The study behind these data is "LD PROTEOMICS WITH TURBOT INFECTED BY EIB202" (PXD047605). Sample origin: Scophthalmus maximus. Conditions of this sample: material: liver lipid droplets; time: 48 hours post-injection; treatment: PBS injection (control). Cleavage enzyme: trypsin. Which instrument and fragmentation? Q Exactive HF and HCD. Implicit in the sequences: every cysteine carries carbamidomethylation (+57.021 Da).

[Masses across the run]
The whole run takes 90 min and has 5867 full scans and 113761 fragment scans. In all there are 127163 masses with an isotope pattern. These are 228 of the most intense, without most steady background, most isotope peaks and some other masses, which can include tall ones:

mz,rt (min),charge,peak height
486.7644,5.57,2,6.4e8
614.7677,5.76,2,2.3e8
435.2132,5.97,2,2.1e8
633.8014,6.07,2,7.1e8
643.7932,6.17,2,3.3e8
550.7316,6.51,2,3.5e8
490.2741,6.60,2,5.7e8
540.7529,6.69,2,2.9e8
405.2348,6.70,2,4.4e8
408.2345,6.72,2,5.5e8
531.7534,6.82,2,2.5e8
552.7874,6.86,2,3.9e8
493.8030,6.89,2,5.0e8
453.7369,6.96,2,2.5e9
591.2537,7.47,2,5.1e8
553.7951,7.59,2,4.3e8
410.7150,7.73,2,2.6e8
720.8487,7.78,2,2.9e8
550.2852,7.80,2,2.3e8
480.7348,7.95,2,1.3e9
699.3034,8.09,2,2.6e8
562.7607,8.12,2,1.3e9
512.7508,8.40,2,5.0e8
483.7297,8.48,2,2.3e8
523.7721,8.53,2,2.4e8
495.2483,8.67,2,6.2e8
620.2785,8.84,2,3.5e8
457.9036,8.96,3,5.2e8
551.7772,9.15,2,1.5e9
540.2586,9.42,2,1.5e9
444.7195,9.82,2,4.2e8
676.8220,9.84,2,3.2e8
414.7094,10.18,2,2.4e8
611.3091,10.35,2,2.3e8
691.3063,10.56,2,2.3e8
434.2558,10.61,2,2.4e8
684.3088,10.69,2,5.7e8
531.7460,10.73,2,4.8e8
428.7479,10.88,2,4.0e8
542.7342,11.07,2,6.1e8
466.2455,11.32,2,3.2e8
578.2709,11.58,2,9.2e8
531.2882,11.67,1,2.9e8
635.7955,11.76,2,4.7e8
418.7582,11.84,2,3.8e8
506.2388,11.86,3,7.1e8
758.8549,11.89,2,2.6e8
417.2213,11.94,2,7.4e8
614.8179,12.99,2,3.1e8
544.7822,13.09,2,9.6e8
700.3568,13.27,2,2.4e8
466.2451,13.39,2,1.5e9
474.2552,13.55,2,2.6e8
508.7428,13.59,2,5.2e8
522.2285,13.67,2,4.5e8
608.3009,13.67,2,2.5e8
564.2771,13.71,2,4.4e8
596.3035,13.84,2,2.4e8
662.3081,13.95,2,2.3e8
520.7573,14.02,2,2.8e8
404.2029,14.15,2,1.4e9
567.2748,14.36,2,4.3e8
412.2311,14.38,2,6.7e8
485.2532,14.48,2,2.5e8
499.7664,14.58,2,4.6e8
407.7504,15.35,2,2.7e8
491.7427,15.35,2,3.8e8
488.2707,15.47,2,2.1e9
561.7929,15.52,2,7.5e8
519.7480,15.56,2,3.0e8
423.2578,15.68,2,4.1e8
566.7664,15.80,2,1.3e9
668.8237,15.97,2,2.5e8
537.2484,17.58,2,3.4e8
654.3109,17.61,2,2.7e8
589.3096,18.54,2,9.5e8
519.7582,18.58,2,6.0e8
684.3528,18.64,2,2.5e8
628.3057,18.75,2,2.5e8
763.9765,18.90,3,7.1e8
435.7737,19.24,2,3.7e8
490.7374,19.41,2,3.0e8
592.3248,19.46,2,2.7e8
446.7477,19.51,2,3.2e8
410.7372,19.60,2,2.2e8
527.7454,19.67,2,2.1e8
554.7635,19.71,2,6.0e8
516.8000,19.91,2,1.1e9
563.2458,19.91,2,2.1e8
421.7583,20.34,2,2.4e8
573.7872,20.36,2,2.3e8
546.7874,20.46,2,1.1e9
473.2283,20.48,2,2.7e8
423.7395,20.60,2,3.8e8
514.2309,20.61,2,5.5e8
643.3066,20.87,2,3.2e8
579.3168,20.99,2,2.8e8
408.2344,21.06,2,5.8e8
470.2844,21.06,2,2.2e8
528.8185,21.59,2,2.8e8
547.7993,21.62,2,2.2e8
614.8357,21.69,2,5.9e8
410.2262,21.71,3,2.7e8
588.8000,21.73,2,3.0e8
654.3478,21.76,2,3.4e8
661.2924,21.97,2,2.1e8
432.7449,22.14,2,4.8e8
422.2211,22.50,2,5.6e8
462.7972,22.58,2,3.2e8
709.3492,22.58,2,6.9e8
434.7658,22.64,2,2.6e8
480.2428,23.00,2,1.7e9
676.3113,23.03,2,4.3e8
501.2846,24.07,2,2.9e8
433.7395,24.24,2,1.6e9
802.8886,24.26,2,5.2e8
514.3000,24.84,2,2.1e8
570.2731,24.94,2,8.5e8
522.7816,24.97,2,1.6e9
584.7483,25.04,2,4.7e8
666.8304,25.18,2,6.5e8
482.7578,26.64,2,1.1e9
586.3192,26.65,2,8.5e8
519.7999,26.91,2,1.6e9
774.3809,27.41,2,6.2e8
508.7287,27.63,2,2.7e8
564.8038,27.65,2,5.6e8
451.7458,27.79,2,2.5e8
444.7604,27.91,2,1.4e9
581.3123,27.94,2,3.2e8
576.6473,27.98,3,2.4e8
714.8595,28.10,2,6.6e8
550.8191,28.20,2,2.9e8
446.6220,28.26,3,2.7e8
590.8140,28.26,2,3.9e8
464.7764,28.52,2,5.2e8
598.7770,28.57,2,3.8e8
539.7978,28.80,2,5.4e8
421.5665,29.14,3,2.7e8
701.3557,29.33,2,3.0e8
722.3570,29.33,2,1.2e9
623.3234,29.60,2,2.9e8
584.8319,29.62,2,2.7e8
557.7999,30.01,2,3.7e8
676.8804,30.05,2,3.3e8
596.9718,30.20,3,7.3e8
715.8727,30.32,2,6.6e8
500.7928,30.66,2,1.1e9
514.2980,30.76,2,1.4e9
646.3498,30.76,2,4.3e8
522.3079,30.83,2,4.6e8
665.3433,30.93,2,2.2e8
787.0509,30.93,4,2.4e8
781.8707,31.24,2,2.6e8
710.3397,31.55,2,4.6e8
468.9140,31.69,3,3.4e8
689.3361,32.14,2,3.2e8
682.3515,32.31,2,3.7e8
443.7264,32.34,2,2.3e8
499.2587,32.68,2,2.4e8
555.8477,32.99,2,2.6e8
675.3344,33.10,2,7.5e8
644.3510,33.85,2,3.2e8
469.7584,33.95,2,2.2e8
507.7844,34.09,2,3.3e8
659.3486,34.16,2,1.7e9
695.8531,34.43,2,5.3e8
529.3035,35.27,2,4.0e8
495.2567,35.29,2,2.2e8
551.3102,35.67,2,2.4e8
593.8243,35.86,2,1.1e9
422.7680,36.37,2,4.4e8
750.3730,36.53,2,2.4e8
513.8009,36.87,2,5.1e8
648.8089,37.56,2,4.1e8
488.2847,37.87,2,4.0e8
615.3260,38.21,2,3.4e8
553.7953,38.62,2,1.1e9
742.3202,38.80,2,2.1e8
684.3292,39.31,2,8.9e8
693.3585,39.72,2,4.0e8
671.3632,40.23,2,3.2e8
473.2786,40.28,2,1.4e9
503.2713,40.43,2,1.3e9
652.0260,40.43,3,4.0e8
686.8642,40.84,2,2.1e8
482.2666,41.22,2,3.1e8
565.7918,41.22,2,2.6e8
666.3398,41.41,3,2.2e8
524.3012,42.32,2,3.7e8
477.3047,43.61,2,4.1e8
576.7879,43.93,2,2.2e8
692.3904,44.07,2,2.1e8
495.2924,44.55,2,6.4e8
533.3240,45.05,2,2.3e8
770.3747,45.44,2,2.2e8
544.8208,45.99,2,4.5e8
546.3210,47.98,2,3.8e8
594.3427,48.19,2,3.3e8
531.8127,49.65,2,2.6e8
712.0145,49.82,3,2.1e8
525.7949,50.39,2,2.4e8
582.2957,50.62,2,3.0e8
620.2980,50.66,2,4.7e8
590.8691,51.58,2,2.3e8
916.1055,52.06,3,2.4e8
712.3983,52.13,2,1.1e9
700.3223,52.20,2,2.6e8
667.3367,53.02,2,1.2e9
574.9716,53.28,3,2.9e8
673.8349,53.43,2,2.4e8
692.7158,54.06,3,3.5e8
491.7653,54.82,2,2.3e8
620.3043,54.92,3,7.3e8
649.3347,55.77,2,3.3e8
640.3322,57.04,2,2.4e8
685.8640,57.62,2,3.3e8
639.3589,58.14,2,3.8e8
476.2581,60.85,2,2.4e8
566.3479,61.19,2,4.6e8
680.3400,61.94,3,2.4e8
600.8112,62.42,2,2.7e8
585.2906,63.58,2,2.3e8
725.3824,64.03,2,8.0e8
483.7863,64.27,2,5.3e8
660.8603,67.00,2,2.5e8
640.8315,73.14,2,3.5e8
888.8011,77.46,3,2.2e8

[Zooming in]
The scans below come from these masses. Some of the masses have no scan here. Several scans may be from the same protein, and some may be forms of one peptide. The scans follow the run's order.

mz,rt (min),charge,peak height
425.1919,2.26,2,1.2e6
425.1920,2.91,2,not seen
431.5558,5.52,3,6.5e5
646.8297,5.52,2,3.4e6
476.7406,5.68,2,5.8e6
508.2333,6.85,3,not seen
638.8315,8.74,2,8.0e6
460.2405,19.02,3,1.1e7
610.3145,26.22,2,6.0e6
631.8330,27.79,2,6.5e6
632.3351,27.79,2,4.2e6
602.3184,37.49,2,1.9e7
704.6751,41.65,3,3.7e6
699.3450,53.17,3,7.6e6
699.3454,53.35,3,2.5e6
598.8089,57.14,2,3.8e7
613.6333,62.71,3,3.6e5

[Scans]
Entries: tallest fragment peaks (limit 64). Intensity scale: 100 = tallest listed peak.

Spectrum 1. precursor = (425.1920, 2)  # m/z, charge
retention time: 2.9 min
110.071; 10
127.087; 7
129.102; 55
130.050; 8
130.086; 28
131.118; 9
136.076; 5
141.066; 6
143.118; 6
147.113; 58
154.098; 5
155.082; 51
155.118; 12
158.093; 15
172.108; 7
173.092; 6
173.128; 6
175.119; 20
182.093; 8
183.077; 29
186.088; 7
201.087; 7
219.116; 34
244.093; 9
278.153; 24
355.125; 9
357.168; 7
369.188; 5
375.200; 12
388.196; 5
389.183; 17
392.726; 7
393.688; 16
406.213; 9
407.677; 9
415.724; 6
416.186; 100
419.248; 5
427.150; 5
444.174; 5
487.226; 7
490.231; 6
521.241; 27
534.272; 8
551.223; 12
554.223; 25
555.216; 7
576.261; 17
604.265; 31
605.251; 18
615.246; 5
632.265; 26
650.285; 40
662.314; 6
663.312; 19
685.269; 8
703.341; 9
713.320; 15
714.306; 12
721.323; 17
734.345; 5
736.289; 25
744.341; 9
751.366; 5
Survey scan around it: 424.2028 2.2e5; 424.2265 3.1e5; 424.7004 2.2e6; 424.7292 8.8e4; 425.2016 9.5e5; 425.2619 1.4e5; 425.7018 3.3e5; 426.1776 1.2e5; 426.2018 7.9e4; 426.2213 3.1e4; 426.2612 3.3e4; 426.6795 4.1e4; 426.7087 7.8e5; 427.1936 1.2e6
Assignment: QAEDQMK (prob. 0.99)
From: Ezrin a (ezra, A0A8D3BPD3)
Assignments: {"129.10": "y1-H2O", "130.09": "y1-NH3", "147.11": "y1", "172.11": "a2", "173.09": "int AE-CO", "182.09": "b2-H2O", "183.08": "b2-NH3", "201.09": "int AE", "244.09": "int DQ", "278.15": "y2", "389.18": "y3-NH3", "406.21": "y3", "416.19": "precursor-H2O^2", "427.15": "b4-NH3", "444.17": "b4", "521.24": "y4", "554.22": "b5-H2O", "650.29": "y5", "685.27": "b6-H2O", "721.32": "y6"}

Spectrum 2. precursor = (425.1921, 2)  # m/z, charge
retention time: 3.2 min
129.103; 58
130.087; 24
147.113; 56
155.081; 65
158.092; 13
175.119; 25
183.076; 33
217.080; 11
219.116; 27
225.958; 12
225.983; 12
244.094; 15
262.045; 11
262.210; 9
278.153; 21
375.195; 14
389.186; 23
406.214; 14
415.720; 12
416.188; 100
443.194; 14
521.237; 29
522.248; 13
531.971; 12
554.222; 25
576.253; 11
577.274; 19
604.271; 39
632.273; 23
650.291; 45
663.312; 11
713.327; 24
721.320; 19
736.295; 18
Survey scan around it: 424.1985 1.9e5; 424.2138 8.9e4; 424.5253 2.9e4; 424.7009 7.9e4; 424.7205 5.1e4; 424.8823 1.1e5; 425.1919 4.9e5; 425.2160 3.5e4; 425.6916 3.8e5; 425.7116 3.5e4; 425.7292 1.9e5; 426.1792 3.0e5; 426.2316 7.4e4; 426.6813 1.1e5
Same precursor as scan 1 and at about the same time. The peaks in common include scan 1's y1, y2, y3, y4, y5 and y6.
Assignment: QAEDQMK (prob. 0.99)
From: Ezrin a (ezra, A0A8D3BPD3)
Assignments: {"129.10": "y1-H2O", "130.09": "y1-NH3", "147.11": "y1", "183.08": "b2-NH3", "244.09": "int DQ", "278.15": "y2", "389.19": "y3-NH3", "406.21": "y3", "416.19": "precursor-H2O^2", "521.24": "y4", "554.22": "b5-H2O", "632.27": "y5-H2O", "650.29": "y5", "721.32": "y6"}

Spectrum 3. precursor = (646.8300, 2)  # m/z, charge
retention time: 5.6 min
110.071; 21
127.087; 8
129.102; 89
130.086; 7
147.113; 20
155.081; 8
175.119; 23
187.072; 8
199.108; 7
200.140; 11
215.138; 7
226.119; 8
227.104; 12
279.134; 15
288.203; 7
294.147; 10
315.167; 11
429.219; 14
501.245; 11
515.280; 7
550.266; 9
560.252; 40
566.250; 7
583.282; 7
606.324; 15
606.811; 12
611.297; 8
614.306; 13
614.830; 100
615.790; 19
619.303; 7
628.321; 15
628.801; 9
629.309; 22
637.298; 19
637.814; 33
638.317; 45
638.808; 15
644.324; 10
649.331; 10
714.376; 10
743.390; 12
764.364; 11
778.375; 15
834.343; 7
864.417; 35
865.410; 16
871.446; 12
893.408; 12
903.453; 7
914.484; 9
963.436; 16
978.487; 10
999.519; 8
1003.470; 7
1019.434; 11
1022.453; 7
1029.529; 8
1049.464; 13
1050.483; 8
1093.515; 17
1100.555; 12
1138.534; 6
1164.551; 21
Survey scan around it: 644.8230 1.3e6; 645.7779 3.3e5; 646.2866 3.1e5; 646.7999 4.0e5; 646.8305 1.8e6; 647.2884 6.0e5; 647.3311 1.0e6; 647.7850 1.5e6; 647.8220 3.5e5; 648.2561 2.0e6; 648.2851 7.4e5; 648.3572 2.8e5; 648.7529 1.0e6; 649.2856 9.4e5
Assignment: KADSIEVQQM(ox)K (prob. 0.99)
From: Ezrin a (ezra, A0A8D3BPD3)
Assignments: {"129.10": "y1-H2O", "130.09": "y1-NH3", "147.11": "y1", "200.14": "b2", "294.15": "y2", "315.17": "b3", "515.28": "b5", "550.27": "y4", "614.83": "precursor-CH4SO^2", "637.81": "precursor-H2O^2", "638.32": "precursor-NH3^2", "644.32": "b6", "649.33": "y5", "714.38": "y6-CH4SO", "743.39": "b7", "778.38": "y6", "871.45": "b8", "978.49": "y8", "999.52": "b9", "1093.52": "y9", "1100.56": "y10-CH4SO", "1164.55": "y10"}

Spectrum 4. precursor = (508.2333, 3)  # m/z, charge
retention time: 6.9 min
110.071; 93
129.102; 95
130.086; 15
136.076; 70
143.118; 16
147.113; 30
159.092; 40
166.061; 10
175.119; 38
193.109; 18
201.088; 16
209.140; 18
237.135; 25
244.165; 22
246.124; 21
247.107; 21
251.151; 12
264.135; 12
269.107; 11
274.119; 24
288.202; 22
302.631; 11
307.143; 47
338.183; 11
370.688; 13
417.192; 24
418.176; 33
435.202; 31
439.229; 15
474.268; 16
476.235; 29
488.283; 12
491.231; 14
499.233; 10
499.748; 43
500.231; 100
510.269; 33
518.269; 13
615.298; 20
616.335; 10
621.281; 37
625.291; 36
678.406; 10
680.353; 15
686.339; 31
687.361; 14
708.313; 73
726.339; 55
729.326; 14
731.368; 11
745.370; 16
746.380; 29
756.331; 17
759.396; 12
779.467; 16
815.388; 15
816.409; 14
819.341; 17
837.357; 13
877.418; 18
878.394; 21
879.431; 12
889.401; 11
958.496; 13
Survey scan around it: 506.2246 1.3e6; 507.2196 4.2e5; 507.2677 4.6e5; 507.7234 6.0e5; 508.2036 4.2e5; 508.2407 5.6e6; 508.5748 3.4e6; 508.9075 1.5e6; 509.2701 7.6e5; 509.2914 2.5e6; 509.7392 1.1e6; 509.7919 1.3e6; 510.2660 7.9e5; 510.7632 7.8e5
Assignment: VKEEEAESWQCK (prob. 0.99)
From: Ezrin a (ezra, A0A8D3BPD3)
Assignments: {"129.10": "y1-H2O", "130.09": "y1-NH3", "147.11": "y1", "159.09": "imm W", "302.63": "y4-NH3^2", "307.14": "y2", "417.19": "y3-H2O", "418.18": "y3-NH3", "435.20": "y3", "615.30": "b5", "621.28": "y4", "686.34": "b6", "708.31": "y5", "819.34": "y6-H2O", "837.36": "y6"}

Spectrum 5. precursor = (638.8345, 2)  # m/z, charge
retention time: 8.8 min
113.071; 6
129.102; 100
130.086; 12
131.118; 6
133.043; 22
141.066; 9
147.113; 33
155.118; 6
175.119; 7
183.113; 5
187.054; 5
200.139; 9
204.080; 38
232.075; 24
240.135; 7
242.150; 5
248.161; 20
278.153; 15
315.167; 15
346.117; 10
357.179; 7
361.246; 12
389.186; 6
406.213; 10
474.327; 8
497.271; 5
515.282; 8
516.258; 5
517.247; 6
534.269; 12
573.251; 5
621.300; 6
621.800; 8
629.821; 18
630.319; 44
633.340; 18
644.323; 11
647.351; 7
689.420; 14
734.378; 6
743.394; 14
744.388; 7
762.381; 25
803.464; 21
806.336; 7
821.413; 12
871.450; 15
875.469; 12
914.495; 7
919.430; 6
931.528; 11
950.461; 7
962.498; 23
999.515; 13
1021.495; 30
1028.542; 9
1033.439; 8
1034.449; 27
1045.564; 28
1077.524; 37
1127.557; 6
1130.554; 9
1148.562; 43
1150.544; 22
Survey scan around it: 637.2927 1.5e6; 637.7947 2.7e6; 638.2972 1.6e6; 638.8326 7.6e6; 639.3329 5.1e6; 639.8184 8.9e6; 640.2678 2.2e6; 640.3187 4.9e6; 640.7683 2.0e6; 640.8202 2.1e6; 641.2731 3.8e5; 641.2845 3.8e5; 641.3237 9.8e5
Relative to scan 3, this peptide measures about 15.99 Da lighter. Recurring here: scan 3's b2, b3, b5, b6, b7, b8, b9 and y1. Shifted by that mass: scan 3's y2 to 278.15, y4 to 534.27, y5 to 633.34, y6 to 762.38, y8 to 962.50.
Assignment: KADSIEVQQMK (prob. 0.99)
From: Ezrin a (ezra, A0A8D3BPD3)
Assignments: {"129.10": "y1-H2O", "130.09": "y1-NH3", "147.11": "y1", "183.11": "b2-NH3", "200.14": "b2", "278.15": "y2", "315.17": "b3", "357.18": "int EVQ", "389.19": "y3-NH3", "406.21": "y3", "497.27": "b5-H2O", "515.28": "b5", "516.26": "y4-H2O", "517.25": "y4-NH3", "534.27": "y4", "629.82": "precursor-H2O^2", "630.32": "precursor-NH3^2", "633.34": "y5", "644.32": "b6", "743.39": "b7", "762.38": "y6", "871.45": "b8", "875.47": "y7", "962.50": "y8", "999.52": "b9", "1077.52": "y9", "1130.55": "b10", "1148.56": "y10"}
Apparently also in the isolation window: CANQNSQLLTK, 2+, precursor 638.82. Ions: b2 232.08, y2 248.16, b3 346.12, y3 361.25, y4 474.33, y6 689.42, y7 803.46, y9 1045.56

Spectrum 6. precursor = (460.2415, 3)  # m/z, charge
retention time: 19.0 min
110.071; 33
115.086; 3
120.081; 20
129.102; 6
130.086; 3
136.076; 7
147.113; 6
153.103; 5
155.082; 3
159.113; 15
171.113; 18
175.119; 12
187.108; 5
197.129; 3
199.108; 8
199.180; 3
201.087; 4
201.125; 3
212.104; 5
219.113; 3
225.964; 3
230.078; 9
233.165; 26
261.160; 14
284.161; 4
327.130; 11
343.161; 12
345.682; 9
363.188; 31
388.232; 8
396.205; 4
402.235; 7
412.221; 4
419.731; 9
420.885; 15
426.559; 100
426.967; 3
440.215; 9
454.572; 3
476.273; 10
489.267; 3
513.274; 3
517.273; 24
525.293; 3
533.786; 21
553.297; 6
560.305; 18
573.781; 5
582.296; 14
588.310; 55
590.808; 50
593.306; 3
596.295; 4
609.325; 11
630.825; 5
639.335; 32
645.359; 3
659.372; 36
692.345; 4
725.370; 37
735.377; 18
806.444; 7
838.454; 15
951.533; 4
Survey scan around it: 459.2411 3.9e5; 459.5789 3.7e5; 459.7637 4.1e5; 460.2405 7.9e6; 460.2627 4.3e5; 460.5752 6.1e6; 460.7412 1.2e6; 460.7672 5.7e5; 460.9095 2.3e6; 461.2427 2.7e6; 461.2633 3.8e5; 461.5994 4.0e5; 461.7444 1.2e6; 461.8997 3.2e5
Assignment: TPNDLLHAENVR (prob. 0.99)
From: Ezrin a (ezra, A0A8D3BPD3)
Assignments: {"110.07": "imm H", "171.11": "a2", "175.12": "y1", "199.11": "b2", "201.09": "int AE", "212.10": "int PN", "230.08": "int ND", "327.13": "int PND", "343.16": "int NDL", "363.19": "y6^2", "388.23": "y3", "396.21": "b7^2", "419.73": "y7^2", "426.56": "y11^3", "440.22": "int PNDL", "476.27": "y8^2", "517.27": "y4", "533.79": "y9^2", "553.30": "int PNDLL", "582.30": "y10-NH3^2", "588.31": "y5", "590.81": "y10^2", "630.83": "y11-NH3^2", "639.34": "y11^2", "725.37": "y6", "838.45": "y7", "951.53": "y8"}

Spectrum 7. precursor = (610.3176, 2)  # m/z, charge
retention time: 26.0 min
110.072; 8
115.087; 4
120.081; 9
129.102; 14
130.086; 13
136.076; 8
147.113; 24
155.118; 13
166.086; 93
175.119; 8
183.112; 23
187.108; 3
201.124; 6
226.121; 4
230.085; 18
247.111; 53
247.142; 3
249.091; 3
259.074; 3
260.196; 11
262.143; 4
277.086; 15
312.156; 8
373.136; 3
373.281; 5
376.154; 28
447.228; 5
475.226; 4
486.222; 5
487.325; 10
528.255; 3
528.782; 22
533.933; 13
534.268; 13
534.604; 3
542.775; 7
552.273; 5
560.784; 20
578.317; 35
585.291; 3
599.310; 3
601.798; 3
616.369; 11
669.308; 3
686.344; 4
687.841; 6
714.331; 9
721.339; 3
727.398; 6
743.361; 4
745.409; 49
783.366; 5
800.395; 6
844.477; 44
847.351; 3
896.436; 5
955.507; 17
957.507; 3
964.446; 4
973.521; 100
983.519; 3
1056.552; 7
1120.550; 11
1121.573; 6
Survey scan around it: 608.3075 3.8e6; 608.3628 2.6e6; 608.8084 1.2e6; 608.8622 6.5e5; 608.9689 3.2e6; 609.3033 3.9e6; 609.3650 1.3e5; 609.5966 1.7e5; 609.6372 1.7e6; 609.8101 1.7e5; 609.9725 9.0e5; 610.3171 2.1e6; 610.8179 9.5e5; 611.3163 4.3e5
Assignment: VM(ox)EVEENLLK (prob. 0.99)
From: Ezrin a (ezra, A0A8D3BPD3)
Assignments: {"129.10": "y1-H2O", "130.09": "y1-NH3", "147.11": "y1", "183.11": "b2-CH4SO", "247.11": "b2", "249.09": "int M(ox)E-CO", "259.07": "int M(ox)E-H2O", "260.20": "y2", "277.09": "int M(ox)E", "312.16": "b3-CH4SO", "373.14": "int EEN", "373.28": "y3", "376.15": "b3", "447.23": "a4", "475.23": "b4", "486.22": "int EENL", "487.33": "y4", "528.78": "y9-CH4SO^2", "552.27": "y9-NH3^2", "560.78": "y9^2", "578.32": "precursor-CH4SO^2", "601.80": "precursor-NH3^2", "616.37": "y5", "669.31": "b6-CH4SO", "727.40": "y6-H2O", "745.41": "y6", "844.48": "y7", "847.35": "b7", "896.44": "b8-CH4SO", "955.51": "y8-H2O", "973.52": "y8", "1056.55": "y9-CH4SO", "1120.55": "y9"}

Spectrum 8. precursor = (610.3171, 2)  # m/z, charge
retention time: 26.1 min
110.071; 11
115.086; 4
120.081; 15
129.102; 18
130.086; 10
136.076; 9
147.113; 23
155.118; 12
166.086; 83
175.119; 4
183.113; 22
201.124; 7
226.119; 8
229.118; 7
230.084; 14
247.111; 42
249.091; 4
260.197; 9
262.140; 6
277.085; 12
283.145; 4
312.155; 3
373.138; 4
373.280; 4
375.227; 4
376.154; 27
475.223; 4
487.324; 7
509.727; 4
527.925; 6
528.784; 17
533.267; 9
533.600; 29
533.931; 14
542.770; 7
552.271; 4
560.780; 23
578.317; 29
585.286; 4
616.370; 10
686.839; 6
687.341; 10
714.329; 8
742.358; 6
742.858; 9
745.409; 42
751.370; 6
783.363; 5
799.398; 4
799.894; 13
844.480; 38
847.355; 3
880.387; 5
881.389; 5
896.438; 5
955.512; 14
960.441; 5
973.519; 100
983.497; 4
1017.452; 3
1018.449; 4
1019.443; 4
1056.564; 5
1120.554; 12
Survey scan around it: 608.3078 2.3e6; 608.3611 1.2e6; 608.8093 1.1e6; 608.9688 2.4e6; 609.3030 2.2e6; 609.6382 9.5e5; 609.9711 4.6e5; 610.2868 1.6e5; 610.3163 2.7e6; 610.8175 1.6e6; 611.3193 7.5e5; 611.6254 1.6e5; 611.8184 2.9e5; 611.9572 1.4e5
Same precursor as scan 7 and at about the same time. Recurring here: that scan's y3, y4, y5, y6, y7, y8, y9 and y9^2.
Assignment: VM(ox)EVEENLLK (prob. 0.99)
From: Ezrin a (ezra, A0A8D3BPD3)
Assignments: {"129.10": "y1-H2O", "130.09": "y1-NH3", "147.11": "y1", "183.11": "b2-CH4SO", "201.12": "int EV-CO", "229.12": "int EV", "247.11": "b2", "249.09": "int M(ox)E-CO", "260.20": "y2", "277.09": "int M(ox)E", "312.16": "b3-CH4SO", "373.14": "int EEN", "373.28": "y3", "376.15": "b3", "475.22": "b4", "487.32": "y4", "528.78": "y9-CH4SO^2", "552.27": "y9-NH3^2", "560.78": "y9^2", "578.32": "precursor-CH4SO^2", "616.37": "y5", "745.41": "y6", "844.48": "y7", "847.36": "b7", "896.44": "b8-CH4SO", "955.51": "y8-H2O", "960.44": "b8", "973.52": "y8", "1056.56": "y9-CH4SO", "1120.55": "y9"}

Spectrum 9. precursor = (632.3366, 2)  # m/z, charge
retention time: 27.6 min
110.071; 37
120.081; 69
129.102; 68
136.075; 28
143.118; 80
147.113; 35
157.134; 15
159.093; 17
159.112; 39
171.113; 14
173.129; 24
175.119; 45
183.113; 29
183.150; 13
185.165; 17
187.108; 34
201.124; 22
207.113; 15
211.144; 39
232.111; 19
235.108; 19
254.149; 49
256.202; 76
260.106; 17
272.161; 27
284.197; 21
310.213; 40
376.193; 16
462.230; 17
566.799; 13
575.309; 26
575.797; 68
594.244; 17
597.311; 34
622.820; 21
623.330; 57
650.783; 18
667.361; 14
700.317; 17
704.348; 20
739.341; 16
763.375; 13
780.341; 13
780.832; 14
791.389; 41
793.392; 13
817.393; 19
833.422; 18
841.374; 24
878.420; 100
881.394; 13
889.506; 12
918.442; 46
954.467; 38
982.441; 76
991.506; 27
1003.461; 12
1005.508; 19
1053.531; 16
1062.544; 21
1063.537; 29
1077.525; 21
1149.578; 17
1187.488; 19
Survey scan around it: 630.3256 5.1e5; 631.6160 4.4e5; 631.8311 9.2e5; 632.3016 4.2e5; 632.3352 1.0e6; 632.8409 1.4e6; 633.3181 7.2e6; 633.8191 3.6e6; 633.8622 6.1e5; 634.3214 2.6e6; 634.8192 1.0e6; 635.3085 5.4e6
Assignment: LSALSSELSEAR as its M+1 isotope (prob. 0.99)
From: Ezrin a (ezra, A0A8D3BPD3)
Assignments: {"173.13": "a2", "175.12": "y1", "183.11": "b2-H2O", "201.12": "b2", "254.15": "b3-H2O", "272.16": "b3", "462.23": "y4", "575.31": "y5", "791.39": "y7", "878.42": "y8", "991.51": "y9", "1062.54": "y10", "1149.58": "y11"}

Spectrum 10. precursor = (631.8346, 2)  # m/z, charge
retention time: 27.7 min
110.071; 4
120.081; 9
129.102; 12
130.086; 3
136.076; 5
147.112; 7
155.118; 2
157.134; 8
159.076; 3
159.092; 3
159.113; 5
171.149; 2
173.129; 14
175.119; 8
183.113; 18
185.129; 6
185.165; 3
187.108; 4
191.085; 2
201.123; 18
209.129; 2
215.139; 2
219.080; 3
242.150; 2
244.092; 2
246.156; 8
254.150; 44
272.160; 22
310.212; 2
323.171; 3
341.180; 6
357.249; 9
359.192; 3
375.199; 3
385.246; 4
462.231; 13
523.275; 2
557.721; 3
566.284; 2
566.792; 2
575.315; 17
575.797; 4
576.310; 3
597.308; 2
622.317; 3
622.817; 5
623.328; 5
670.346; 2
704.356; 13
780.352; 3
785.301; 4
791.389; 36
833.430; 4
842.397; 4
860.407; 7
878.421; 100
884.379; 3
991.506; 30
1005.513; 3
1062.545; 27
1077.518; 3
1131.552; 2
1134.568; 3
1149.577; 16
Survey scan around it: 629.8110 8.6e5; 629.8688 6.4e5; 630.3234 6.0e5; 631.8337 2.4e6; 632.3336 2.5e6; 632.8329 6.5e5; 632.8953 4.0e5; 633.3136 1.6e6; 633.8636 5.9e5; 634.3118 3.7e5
Assignment: LSALSSELSEAR (prob. 0.99)
From: Ezrin a (ezra, A0A8D3BPD3)
Assignments: {"157.13": "int AL-CO", "159.08": "int SA", "173.13": "a2", "175.12": "y1", "183.11": "b2-H2O", "185.13": "int AL", "201.12": "b2", "246.16": "y2", "254.15": "b3-H2O", "272.16": "b3", "357.25": "a4", "359.19": "int SALS", "375.20": "y3", "385.25": "b4", "462.23": "y4", "566.28": "y11-H2O^2", "575.32": "y5", "670.35": "b7-H2O", "704.36": "y6", "791.39": "y7", "860.41": "y8-H2O", "878.42": "y8", "991.51": "y9", "1062.55": "y10", "1149.58": "y11"}

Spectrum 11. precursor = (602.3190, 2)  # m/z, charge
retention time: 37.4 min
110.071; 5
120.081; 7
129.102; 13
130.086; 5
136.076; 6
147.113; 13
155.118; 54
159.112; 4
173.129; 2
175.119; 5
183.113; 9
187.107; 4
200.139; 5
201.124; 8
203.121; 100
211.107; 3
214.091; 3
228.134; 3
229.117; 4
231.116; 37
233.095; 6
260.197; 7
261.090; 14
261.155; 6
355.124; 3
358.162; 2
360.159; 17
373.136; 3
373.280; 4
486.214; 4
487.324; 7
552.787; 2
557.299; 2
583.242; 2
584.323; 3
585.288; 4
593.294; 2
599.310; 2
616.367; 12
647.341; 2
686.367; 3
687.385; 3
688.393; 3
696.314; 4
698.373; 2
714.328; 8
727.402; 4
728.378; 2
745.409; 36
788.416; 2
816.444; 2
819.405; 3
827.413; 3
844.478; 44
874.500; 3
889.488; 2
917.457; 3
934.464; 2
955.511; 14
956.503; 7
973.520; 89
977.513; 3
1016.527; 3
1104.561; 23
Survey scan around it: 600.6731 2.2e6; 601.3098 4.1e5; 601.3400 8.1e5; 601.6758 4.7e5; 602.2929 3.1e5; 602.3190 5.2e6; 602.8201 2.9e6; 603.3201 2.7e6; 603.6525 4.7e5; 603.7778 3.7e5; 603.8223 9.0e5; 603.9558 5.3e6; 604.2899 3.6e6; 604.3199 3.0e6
Relative to scan 8, the neutral mass is about 16.00 Da lighter. Recurring here: that scan's y1, y2, y3, y4, y5, y6, y7 and y8. Moved by the same mass, divided by the ion's charge: that scan's b2 to 231.12, b3 to 360.16, y9 to 1104.56, y9^2 to 552.79.
Assignment: VMEVEENLLK (prob. 0.99)
From: Ezrin a (ezra, A0A8D3BPD3)
Assignments: {"129.10": "y1-H2O", "130.09": "y1-NH3", "147.11": "y1", "200.14": "int NL-CO", "201.12": "int EV-CO", "203.12": "a2", "211.11": "int EV-H2O", "228.13": "int NL", "229.12": "int EV", "231.12": "b2", "233.10": "int ME-CO", "260.20": "y2", "261.09": "int ME", "355.12": "int EEN-H2O", "358.16": "int EVE", "360.16": "b3", "373.14": "int EEN", "373.28": "y3", "487.32": "y4", "552.79": "y9^2", "616.37": "y5", "727.40": "y6-H2O", "728.38": "y6-NH3", "745.41": "y6", "844.48": "y7", "955.51": "y8-H2O", "956.50": "y8-NH3", "973.52": "y8", "1104.56": "y9"}

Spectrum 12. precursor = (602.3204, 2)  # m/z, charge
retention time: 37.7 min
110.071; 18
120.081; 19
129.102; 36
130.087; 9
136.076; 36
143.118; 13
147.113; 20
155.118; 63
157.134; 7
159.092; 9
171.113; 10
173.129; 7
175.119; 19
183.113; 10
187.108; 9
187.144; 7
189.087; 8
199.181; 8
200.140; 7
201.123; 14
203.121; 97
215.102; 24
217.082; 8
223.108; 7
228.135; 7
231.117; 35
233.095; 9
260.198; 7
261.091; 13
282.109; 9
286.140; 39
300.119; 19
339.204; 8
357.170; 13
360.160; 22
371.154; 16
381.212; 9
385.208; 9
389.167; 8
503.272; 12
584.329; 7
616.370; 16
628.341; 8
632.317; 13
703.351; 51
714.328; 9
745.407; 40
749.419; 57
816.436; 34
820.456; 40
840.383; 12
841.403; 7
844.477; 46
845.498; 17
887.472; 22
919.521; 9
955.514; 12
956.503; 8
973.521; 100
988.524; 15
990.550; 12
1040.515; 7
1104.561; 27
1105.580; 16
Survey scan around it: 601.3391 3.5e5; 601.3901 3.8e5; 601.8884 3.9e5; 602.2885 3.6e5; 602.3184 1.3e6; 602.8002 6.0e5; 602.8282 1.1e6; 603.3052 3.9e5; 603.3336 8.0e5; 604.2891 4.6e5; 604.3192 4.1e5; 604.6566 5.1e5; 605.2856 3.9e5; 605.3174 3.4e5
The same precursor as scan 11 and at about the same time. Recurring here: scan 11's b3, y1, y2, y5, y6, y7, y8 and y9.
Assignment: VMEVEENLLK (prob. 0.99)
From: Ezrin a (ezra, A0A8D3BPD3)
Assignments: {"129.10": "y1-H2O", "130.09": "y1-NH3", "147.11": "y1", "203.12": "a2", "231.12": "b2", "260.20": "y2", "360.16": "b3", "616.37": "y5", "745.41": "y6", "844.48": "y7", "955.51": "y8-H2O", "956.50": "y8-NH3", "973.52": "y8", "1104.56": "y9"}

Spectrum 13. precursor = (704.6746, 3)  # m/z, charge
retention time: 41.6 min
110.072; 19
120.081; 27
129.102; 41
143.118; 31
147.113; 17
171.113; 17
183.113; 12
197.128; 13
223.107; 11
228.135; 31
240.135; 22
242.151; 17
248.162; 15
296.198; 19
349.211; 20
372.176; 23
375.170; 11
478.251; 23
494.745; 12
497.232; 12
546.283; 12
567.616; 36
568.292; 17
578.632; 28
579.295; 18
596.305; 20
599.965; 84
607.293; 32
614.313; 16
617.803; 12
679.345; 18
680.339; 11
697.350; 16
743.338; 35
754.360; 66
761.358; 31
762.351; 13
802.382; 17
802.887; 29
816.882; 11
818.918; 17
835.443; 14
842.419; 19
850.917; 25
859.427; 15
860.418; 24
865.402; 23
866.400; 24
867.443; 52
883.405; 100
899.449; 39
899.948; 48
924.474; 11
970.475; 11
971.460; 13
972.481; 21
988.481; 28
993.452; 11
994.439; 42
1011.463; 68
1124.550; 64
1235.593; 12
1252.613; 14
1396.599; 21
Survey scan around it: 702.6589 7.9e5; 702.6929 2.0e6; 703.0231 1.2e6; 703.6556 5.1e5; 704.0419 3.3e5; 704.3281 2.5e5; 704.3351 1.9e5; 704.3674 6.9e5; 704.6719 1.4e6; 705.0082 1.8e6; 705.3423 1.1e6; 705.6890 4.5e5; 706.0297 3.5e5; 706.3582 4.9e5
Assignment: EKQDLM(ox)VQLQEFEETTK (prob. 0.99)
From: Ezrin a (ezra, A0A8D3BPD3)
Assignments: {"120.08": "imm F", "129.10": "y1-H2O", "147.11": "y1", "228.14": "int VQ", "240.14": "b2-H2O", "242.15": "int QL", "248.16": "y2", "349.21": "y3", "372.18": "b6-H2O^2", "375.17": "int M(ox)VQ", "478.25": "y4", "494.75": "b8^2", "497.23": "y8-H2O^2", "596.31": "b5-H2O", "607.29": "y5", "614.31": "b5", "617.80": "y10-H2O^2", "697.35": "b6-CH4SO", "743.34": "b6-H2O", "754.36": "y6", "761.36": "b6", "842.42": "b7-H2O", "860.42": "b7", "865.40": "y7-H2O", "866.40": "y7-H2O iso1", "883.41": "y7", "924.47": "b8-CH4SO", "970.48": "b8-H2O", "971.46": "b8-NH3", "988.48": "b8", "993.45": "y8-H2O", "994.44": "y8-NH3", "1011.46": "y8", "1124.55": "y9", "1235.59": "y10-NH3", "1252.61": "y10"}

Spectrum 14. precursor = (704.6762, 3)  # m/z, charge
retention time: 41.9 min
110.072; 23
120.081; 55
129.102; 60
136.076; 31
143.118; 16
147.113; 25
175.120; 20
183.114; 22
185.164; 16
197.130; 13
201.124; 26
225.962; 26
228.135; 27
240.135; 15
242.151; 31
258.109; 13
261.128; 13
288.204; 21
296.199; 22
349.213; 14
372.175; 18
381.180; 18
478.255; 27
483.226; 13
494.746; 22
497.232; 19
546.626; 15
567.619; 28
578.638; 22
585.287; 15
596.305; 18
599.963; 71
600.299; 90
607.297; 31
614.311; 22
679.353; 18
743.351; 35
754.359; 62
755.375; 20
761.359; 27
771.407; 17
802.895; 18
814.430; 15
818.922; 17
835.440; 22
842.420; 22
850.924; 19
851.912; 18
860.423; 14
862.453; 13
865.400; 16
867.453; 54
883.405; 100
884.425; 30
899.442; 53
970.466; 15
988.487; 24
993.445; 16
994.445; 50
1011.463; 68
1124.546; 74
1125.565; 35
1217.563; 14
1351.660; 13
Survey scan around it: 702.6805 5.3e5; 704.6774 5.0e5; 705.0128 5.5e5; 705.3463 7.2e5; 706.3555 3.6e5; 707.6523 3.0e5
Same precursor as scan 13 and at about the same time. The peaks in common include that scan's y1, y3, y4, y5, y6, y7, y8 and y9.
Assignment: EKQDLM(ox)VQLQEFEETTK (prob. 0.99)
From: Ezrin a (ezra, A0A8D3BPD3)
Assignments: {"120.08": "imm F", "129.10": "y1-H2O", "147.11": "y1", "228.14": "int VQ", "240.14": "b2-H2O", "242.15": "int QL", "258.11": "int QE", "261.13": "int LM(ox)", "349.21": "y3", "372.18": "b6-H2O^2", "381.18": "b6^2", "478.26": "y4", "483.23": "b4-H2O", "494.75": "b8^2", "497.23": "y8-H2O^2", "596.31": "b5-H2O", "607.30": "y5", "614.31": "b5", "743.35": "b6-H2O", "754.36": "y6", "761.36": "b6", "842.42": "b7-H2O", "860.42": "b7", "865.40": "y7-H2O", "883.41": "y7", "970.47": "b8-H2O", "988.49": "b8", "993.45": "y8-H2O", "994.45": "y8-NH3", "1011.46": "y8", "1124.55": "y9", "1351.66": "y11"}

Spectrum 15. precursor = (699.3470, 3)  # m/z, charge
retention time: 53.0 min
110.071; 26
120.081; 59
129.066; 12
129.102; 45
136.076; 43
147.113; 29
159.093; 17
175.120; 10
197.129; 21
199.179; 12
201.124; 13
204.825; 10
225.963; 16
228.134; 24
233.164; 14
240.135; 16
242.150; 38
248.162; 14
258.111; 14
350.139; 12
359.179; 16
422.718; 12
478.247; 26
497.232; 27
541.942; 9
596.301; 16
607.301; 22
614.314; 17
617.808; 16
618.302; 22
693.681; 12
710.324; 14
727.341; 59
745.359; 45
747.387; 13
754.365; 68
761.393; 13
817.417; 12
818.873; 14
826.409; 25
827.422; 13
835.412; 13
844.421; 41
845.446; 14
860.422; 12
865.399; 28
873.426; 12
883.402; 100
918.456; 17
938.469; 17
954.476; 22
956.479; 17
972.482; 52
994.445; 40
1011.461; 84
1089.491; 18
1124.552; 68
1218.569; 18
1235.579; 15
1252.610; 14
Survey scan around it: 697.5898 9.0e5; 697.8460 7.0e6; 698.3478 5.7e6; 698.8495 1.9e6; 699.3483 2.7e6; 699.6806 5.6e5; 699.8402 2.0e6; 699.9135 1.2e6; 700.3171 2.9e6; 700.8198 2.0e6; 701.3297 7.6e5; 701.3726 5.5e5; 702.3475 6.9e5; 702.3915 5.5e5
Against scan 13, the neutral mass is about 15.98 Da lighter. Recurring here: scan 13's y2, y4, y5, y6, y7, y8, y9 and y10. Shifted by that mass: that scan's b6 to 745.36, b7 to 844.42, b8 to 972.48.
Assignment: EKQDLMVQLQEFEETTK (prob. 0.99)
From: Ezrin a (ezra, A0A8D3BPD3)
Assignments: {"120.08": "imm F", "129.10": "y1-H2O", "147.11": "y1", "228.13": "int VQ", "240.14": "b2-H2O", "242.15": "int QL", "248.16": "y2", "258.11": "int QE", "422.72": "b7^2", "478.25": "y4", "497.23": "y8-H2O^2", "596.30": "b5-H2O", "607.30": "y5", "614.31": "b5", "617.81": "y10-H2O^2", "618.30": "y10-NH3^2", "693.68": "precursor-NH3^3", "727.34": "b6-H2O", "745.36": "b6", "754.37": "y6", "826.41": "b7-H2O", "844.42": "b7", "865.40": "y7-H2O", "883.40": "y7", "954.48": "b8-H2O", "972.48": "b8", "994.45": "y8-NH3", "1011.46": "y8", "1124.55": "y9", "1235.58": "y10-NH3", "1252.61": "y10"}

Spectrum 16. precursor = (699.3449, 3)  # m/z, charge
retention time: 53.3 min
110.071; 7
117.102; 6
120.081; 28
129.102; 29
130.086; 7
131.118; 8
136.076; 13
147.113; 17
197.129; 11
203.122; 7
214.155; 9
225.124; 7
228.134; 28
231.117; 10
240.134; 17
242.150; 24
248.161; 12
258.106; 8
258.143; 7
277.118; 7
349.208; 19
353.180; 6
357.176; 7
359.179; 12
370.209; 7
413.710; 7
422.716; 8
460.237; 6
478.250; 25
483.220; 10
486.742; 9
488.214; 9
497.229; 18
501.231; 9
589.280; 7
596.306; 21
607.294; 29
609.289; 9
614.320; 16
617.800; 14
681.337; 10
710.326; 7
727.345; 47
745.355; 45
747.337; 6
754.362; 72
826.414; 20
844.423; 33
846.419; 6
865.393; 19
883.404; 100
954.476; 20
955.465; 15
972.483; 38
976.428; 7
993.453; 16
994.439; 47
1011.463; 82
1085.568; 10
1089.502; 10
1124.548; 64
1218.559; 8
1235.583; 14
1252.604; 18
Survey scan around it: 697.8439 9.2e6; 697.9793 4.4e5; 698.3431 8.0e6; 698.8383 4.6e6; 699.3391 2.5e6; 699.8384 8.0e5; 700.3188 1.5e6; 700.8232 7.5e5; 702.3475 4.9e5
The same precursor as scan 15 and at about the same time. Recurring here: scan 15's y2, y4, y5, y6, y7, y8, y9 and y10.
Assignment: EKQDLMVQLQEFEETTK (prob. 0.99)
From: Ezrin a (ezra, A0A8D3BPD3)
Assignments: {"120.08": "imm F", "129.10": "y1-H2O", "130.09": "y1-NH3", "147.11": "y1", "214.16": "int QL-CO", "228.13": "int VQ", "231.12": "y4-NH3^2", "240.13": "b2-H2O", "242.15": "int QL", "248.16": "y2", "258.14": "b2", "277.12": "int EF", "349.21": "y3", "357.18": "int QDL", "370.21": "int QLQ", "413.71": "b7-H2O^2", "422.72": "b7^2", "460.24": "y4-H2O", "478.25": "y4", "483.22": "b4-H2O", "486.74": "b8^2", "488.21": "int QDLM", "497.23": "y8-H2O^2", "501.23": "b4", "589.28": "y5-H2O", "596.31": "b5-H2O", "607.29": "y5", "614.32": "b5", "617.80": "y10-H2O^2", "727.35": "b6-H2O", "745.36": "b6", "754.36": "y6", "826.41": "b7-H2O", "844.42": "b7", "865.39": "y7-H2O", "883.40": "y7", "954.48": "b8-H2O", "972.48": "b8", "993.45": "y8-H2O", "994.44": "y8-NH3", "1011.46": "y8", "1085.57": "b9", "1124.55": "y9", "1235.58": "y10-NH3", "1252.60": "y10"}

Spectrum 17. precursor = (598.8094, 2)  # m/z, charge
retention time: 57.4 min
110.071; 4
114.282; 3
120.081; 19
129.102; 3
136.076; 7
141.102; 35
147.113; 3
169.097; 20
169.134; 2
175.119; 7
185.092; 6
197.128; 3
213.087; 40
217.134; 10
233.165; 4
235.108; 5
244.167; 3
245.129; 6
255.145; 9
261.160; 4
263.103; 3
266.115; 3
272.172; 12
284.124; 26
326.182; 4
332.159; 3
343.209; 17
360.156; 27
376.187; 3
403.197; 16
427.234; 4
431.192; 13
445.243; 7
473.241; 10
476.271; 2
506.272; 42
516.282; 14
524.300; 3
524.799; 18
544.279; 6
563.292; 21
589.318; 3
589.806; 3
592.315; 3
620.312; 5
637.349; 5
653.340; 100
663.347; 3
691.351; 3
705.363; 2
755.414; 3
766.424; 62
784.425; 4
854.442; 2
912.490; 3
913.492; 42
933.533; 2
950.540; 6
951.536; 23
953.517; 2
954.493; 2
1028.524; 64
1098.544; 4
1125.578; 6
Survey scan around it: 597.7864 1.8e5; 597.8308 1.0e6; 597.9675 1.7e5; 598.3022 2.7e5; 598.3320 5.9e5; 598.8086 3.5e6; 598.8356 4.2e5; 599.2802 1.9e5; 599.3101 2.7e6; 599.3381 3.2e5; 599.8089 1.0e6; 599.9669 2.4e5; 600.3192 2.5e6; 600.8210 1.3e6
Assignment: APDFLFYAPR (prob. 0.99)
From: Ezrin a (ezra, A0A8D3BPD3)
Assignments: {"120.08": "imm F", "136.08": "imm Y", "141.10": "a2", "169.10": "b2", "175.12": "y1", "185.09": "int PD-CO", "213.09": "int PD", "233.17": "int FL-CO", "235.11": "int YA", "255.15": "y2-NH3", "261.16": "int FL", "263.10": "int DF", "266.12": "b3-H2O", "272.17": "y2", "284.12": "b3", "326.18": "y3-NH3", "332.16": "int YAP", "343.21": "y3", "360.16": "int PDF", "376.19": "int DFL", "403.20": "a4", "431.19": "b4", "473.24": "int PDFL", "506.27": "y4", "516.28": "a5", "544.28": "b5", "563.29": "y9^2", "589.81": "precursor-H2O^2", "620.31": "int PDFLF", "653.34": "y5", "663.35": "a6", "691.35": "b6", "766.42": "y6", "913.49": "y7", "1028.52": "y8", "1125.58": "y9"}

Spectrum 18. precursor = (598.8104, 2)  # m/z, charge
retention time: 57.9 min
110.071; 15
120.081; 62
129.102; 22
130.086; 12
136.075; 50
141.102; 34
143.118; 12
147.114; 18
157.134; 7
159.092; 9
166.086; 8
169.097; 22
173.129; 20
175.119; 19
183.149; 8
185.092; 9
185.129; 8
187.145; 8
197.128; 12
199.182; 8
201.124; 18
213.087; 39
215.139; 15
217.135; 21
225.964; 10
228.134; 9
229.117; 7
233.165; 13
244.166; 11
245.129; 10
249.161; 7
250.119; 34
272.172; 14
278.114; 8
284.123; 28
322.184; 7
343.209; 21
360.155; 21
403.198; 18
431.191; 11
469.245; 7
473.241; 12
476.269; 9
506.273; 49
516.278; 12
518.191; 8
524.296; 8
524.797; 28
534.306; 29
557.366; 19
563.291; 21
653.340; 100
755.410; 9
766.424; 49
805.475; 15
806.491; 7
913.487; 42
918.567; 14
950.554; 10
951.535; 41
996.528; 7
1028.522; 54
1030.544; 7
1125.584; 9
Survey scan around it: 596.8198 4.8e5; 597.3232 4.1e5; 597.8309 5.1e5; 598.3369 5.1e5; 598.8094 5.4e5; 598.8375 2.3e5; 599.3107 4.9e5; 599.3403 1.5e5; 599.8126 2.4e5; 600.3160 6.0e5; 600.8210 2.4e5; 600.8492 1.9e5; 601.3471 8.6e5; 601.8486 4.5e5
The same precursor as scan 17 and at about the same time. The peaks in common include scan 17's y3, y4, y5, y6, y7, y8, y9 and y9^2.
Assignment: APDFLFYAPR (prob. 0.99)
From: Ezrin a (ezra, A0A8D3BPD3)
Assignments: {"120.08": "imm F", "136.08": "imm Y", "141.10": "a2", "169.10": "b2", "175.12": "y1", "185.09": "int PD-CO", "213.09": "int PD", "272.17": "y2", "284.12": "b3", "343.21": "y3", "360.16": "int PDF", "403.20": "a4", "431.19": "b4", "473.24": "int PDFL", "506.27": "y4", "563.29": "y9^2", "653.34": "y5", "766.42": "y6", "913.49": "y7", "1028.52": "y8", "1125.58": "y9"}

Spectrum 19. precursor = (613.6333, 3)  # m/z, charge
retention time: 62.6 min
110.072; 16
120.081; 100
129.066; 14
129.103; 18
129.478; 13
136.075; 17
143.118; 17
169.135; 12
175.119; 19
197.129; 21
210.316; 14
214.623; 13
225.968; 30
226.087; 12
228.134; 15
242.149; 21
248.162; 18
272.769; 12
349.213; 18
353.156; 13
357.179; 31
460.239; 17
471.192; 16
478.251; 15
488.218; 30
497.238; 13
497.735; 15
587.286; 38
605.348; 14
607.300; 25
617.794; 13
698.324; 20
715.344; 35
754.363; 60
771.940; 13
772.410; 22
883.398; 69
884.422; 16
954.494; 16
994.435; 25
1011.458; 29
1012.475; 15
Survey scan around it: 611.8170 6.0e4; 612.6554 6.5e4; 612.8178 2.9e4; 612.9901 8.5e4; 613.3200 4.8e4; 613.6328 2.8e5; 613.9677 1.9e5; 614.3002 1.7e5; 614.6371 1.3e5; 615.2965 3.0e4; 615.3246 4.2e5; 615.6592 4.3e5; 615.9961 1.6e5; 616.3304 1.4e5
Relative to scan 16, this peptide measures about 257.13 Da lighter. Shared peaks include that scan's y2, y3, y4, y5, y6, y7 and y8. Moved by the same mass: that scan's b5 to 357.18 (b3 here), b6 to 488.22 (b4 here), b7 to 587.29 (b5 here), b8 to 715.34 (b6 here).
Assignment: QDLMVQLQEFEETTK (prob. 0.99)
From: Ezrin a (ezra, A0A8D3BPD3)
Assignments: {"120.08": "imm F", "129.10": "y1-H2O", "226.09": "b2-H2O", "228.13": "int VQ", "242.15": "int QL", "248.16": "y2", "349.21": "y3", "357.18": "b3", "460.24": "y4-H2O", "471.19": "b4-NH3", "478.25": "y4", "488.22": "b4", "497.24": "y8-H2O^2", "497.74": "y8-H2O^2 iso1", "587.29": "b5", "607.30": "y5", "617.79": "y10-H2O^2", "698.32": "b6-NH3", "715.34": "b6", "754.36": "y6", "883.40": "y7", "994.44": "y8-NH3", "1011.46": "y8"}

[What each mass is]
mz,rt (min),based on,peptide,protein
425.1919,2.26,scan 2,QAEDQMK,ezra
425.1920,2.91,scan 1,QAEDQMK,ezra
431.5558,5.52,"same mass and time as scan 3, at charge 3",KADSIEVQQM(ox)K,ezra
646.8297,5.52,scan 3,KADSIEVQQM(ox)K,ezra
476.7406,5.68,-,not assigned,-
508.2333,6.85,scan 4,VKEEEAESWQCK,ezra
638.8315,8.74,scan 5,KADSIEVQQMK,ezra
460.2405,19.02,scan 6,TPNDLLHAENVR,ezra
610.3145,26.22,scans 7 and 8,VM(ox)EVEENLLK,ezra
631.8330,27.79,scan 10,LSALSSELSEAR,ezra
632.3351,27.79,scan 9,LSALSSELSEAR as its M+1 isotope,ezra
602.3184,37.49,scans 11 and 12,VMEVEENLLK,ezra
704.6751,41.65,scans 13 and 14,EKQDLM(ox)VQLQEFEETTK,ezra
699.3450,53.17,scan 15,EKQDLMVQLQEFEETTK,ezra
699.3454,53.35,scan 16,EKQDLMVQLQEFEETTK,ezra
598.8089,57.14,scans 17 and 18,APDFLFYAPR,ezra
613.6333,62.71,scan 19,QDLMVQLQEFEETTK,ezra

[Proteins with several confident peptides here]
- Scans 1, 2, 3, 4, 5, 6, 7, 8, 9, 10, 11, 12, 13, 14, 15, 16, 17, 18 and 19: 9 peptides of Ezrin a (ezra, A0A8D3BPD3). These scans cover residues 351-360, 383-393, 430-446, 493-499, 524-545, 637-648 and 654-665 of its 692 residues.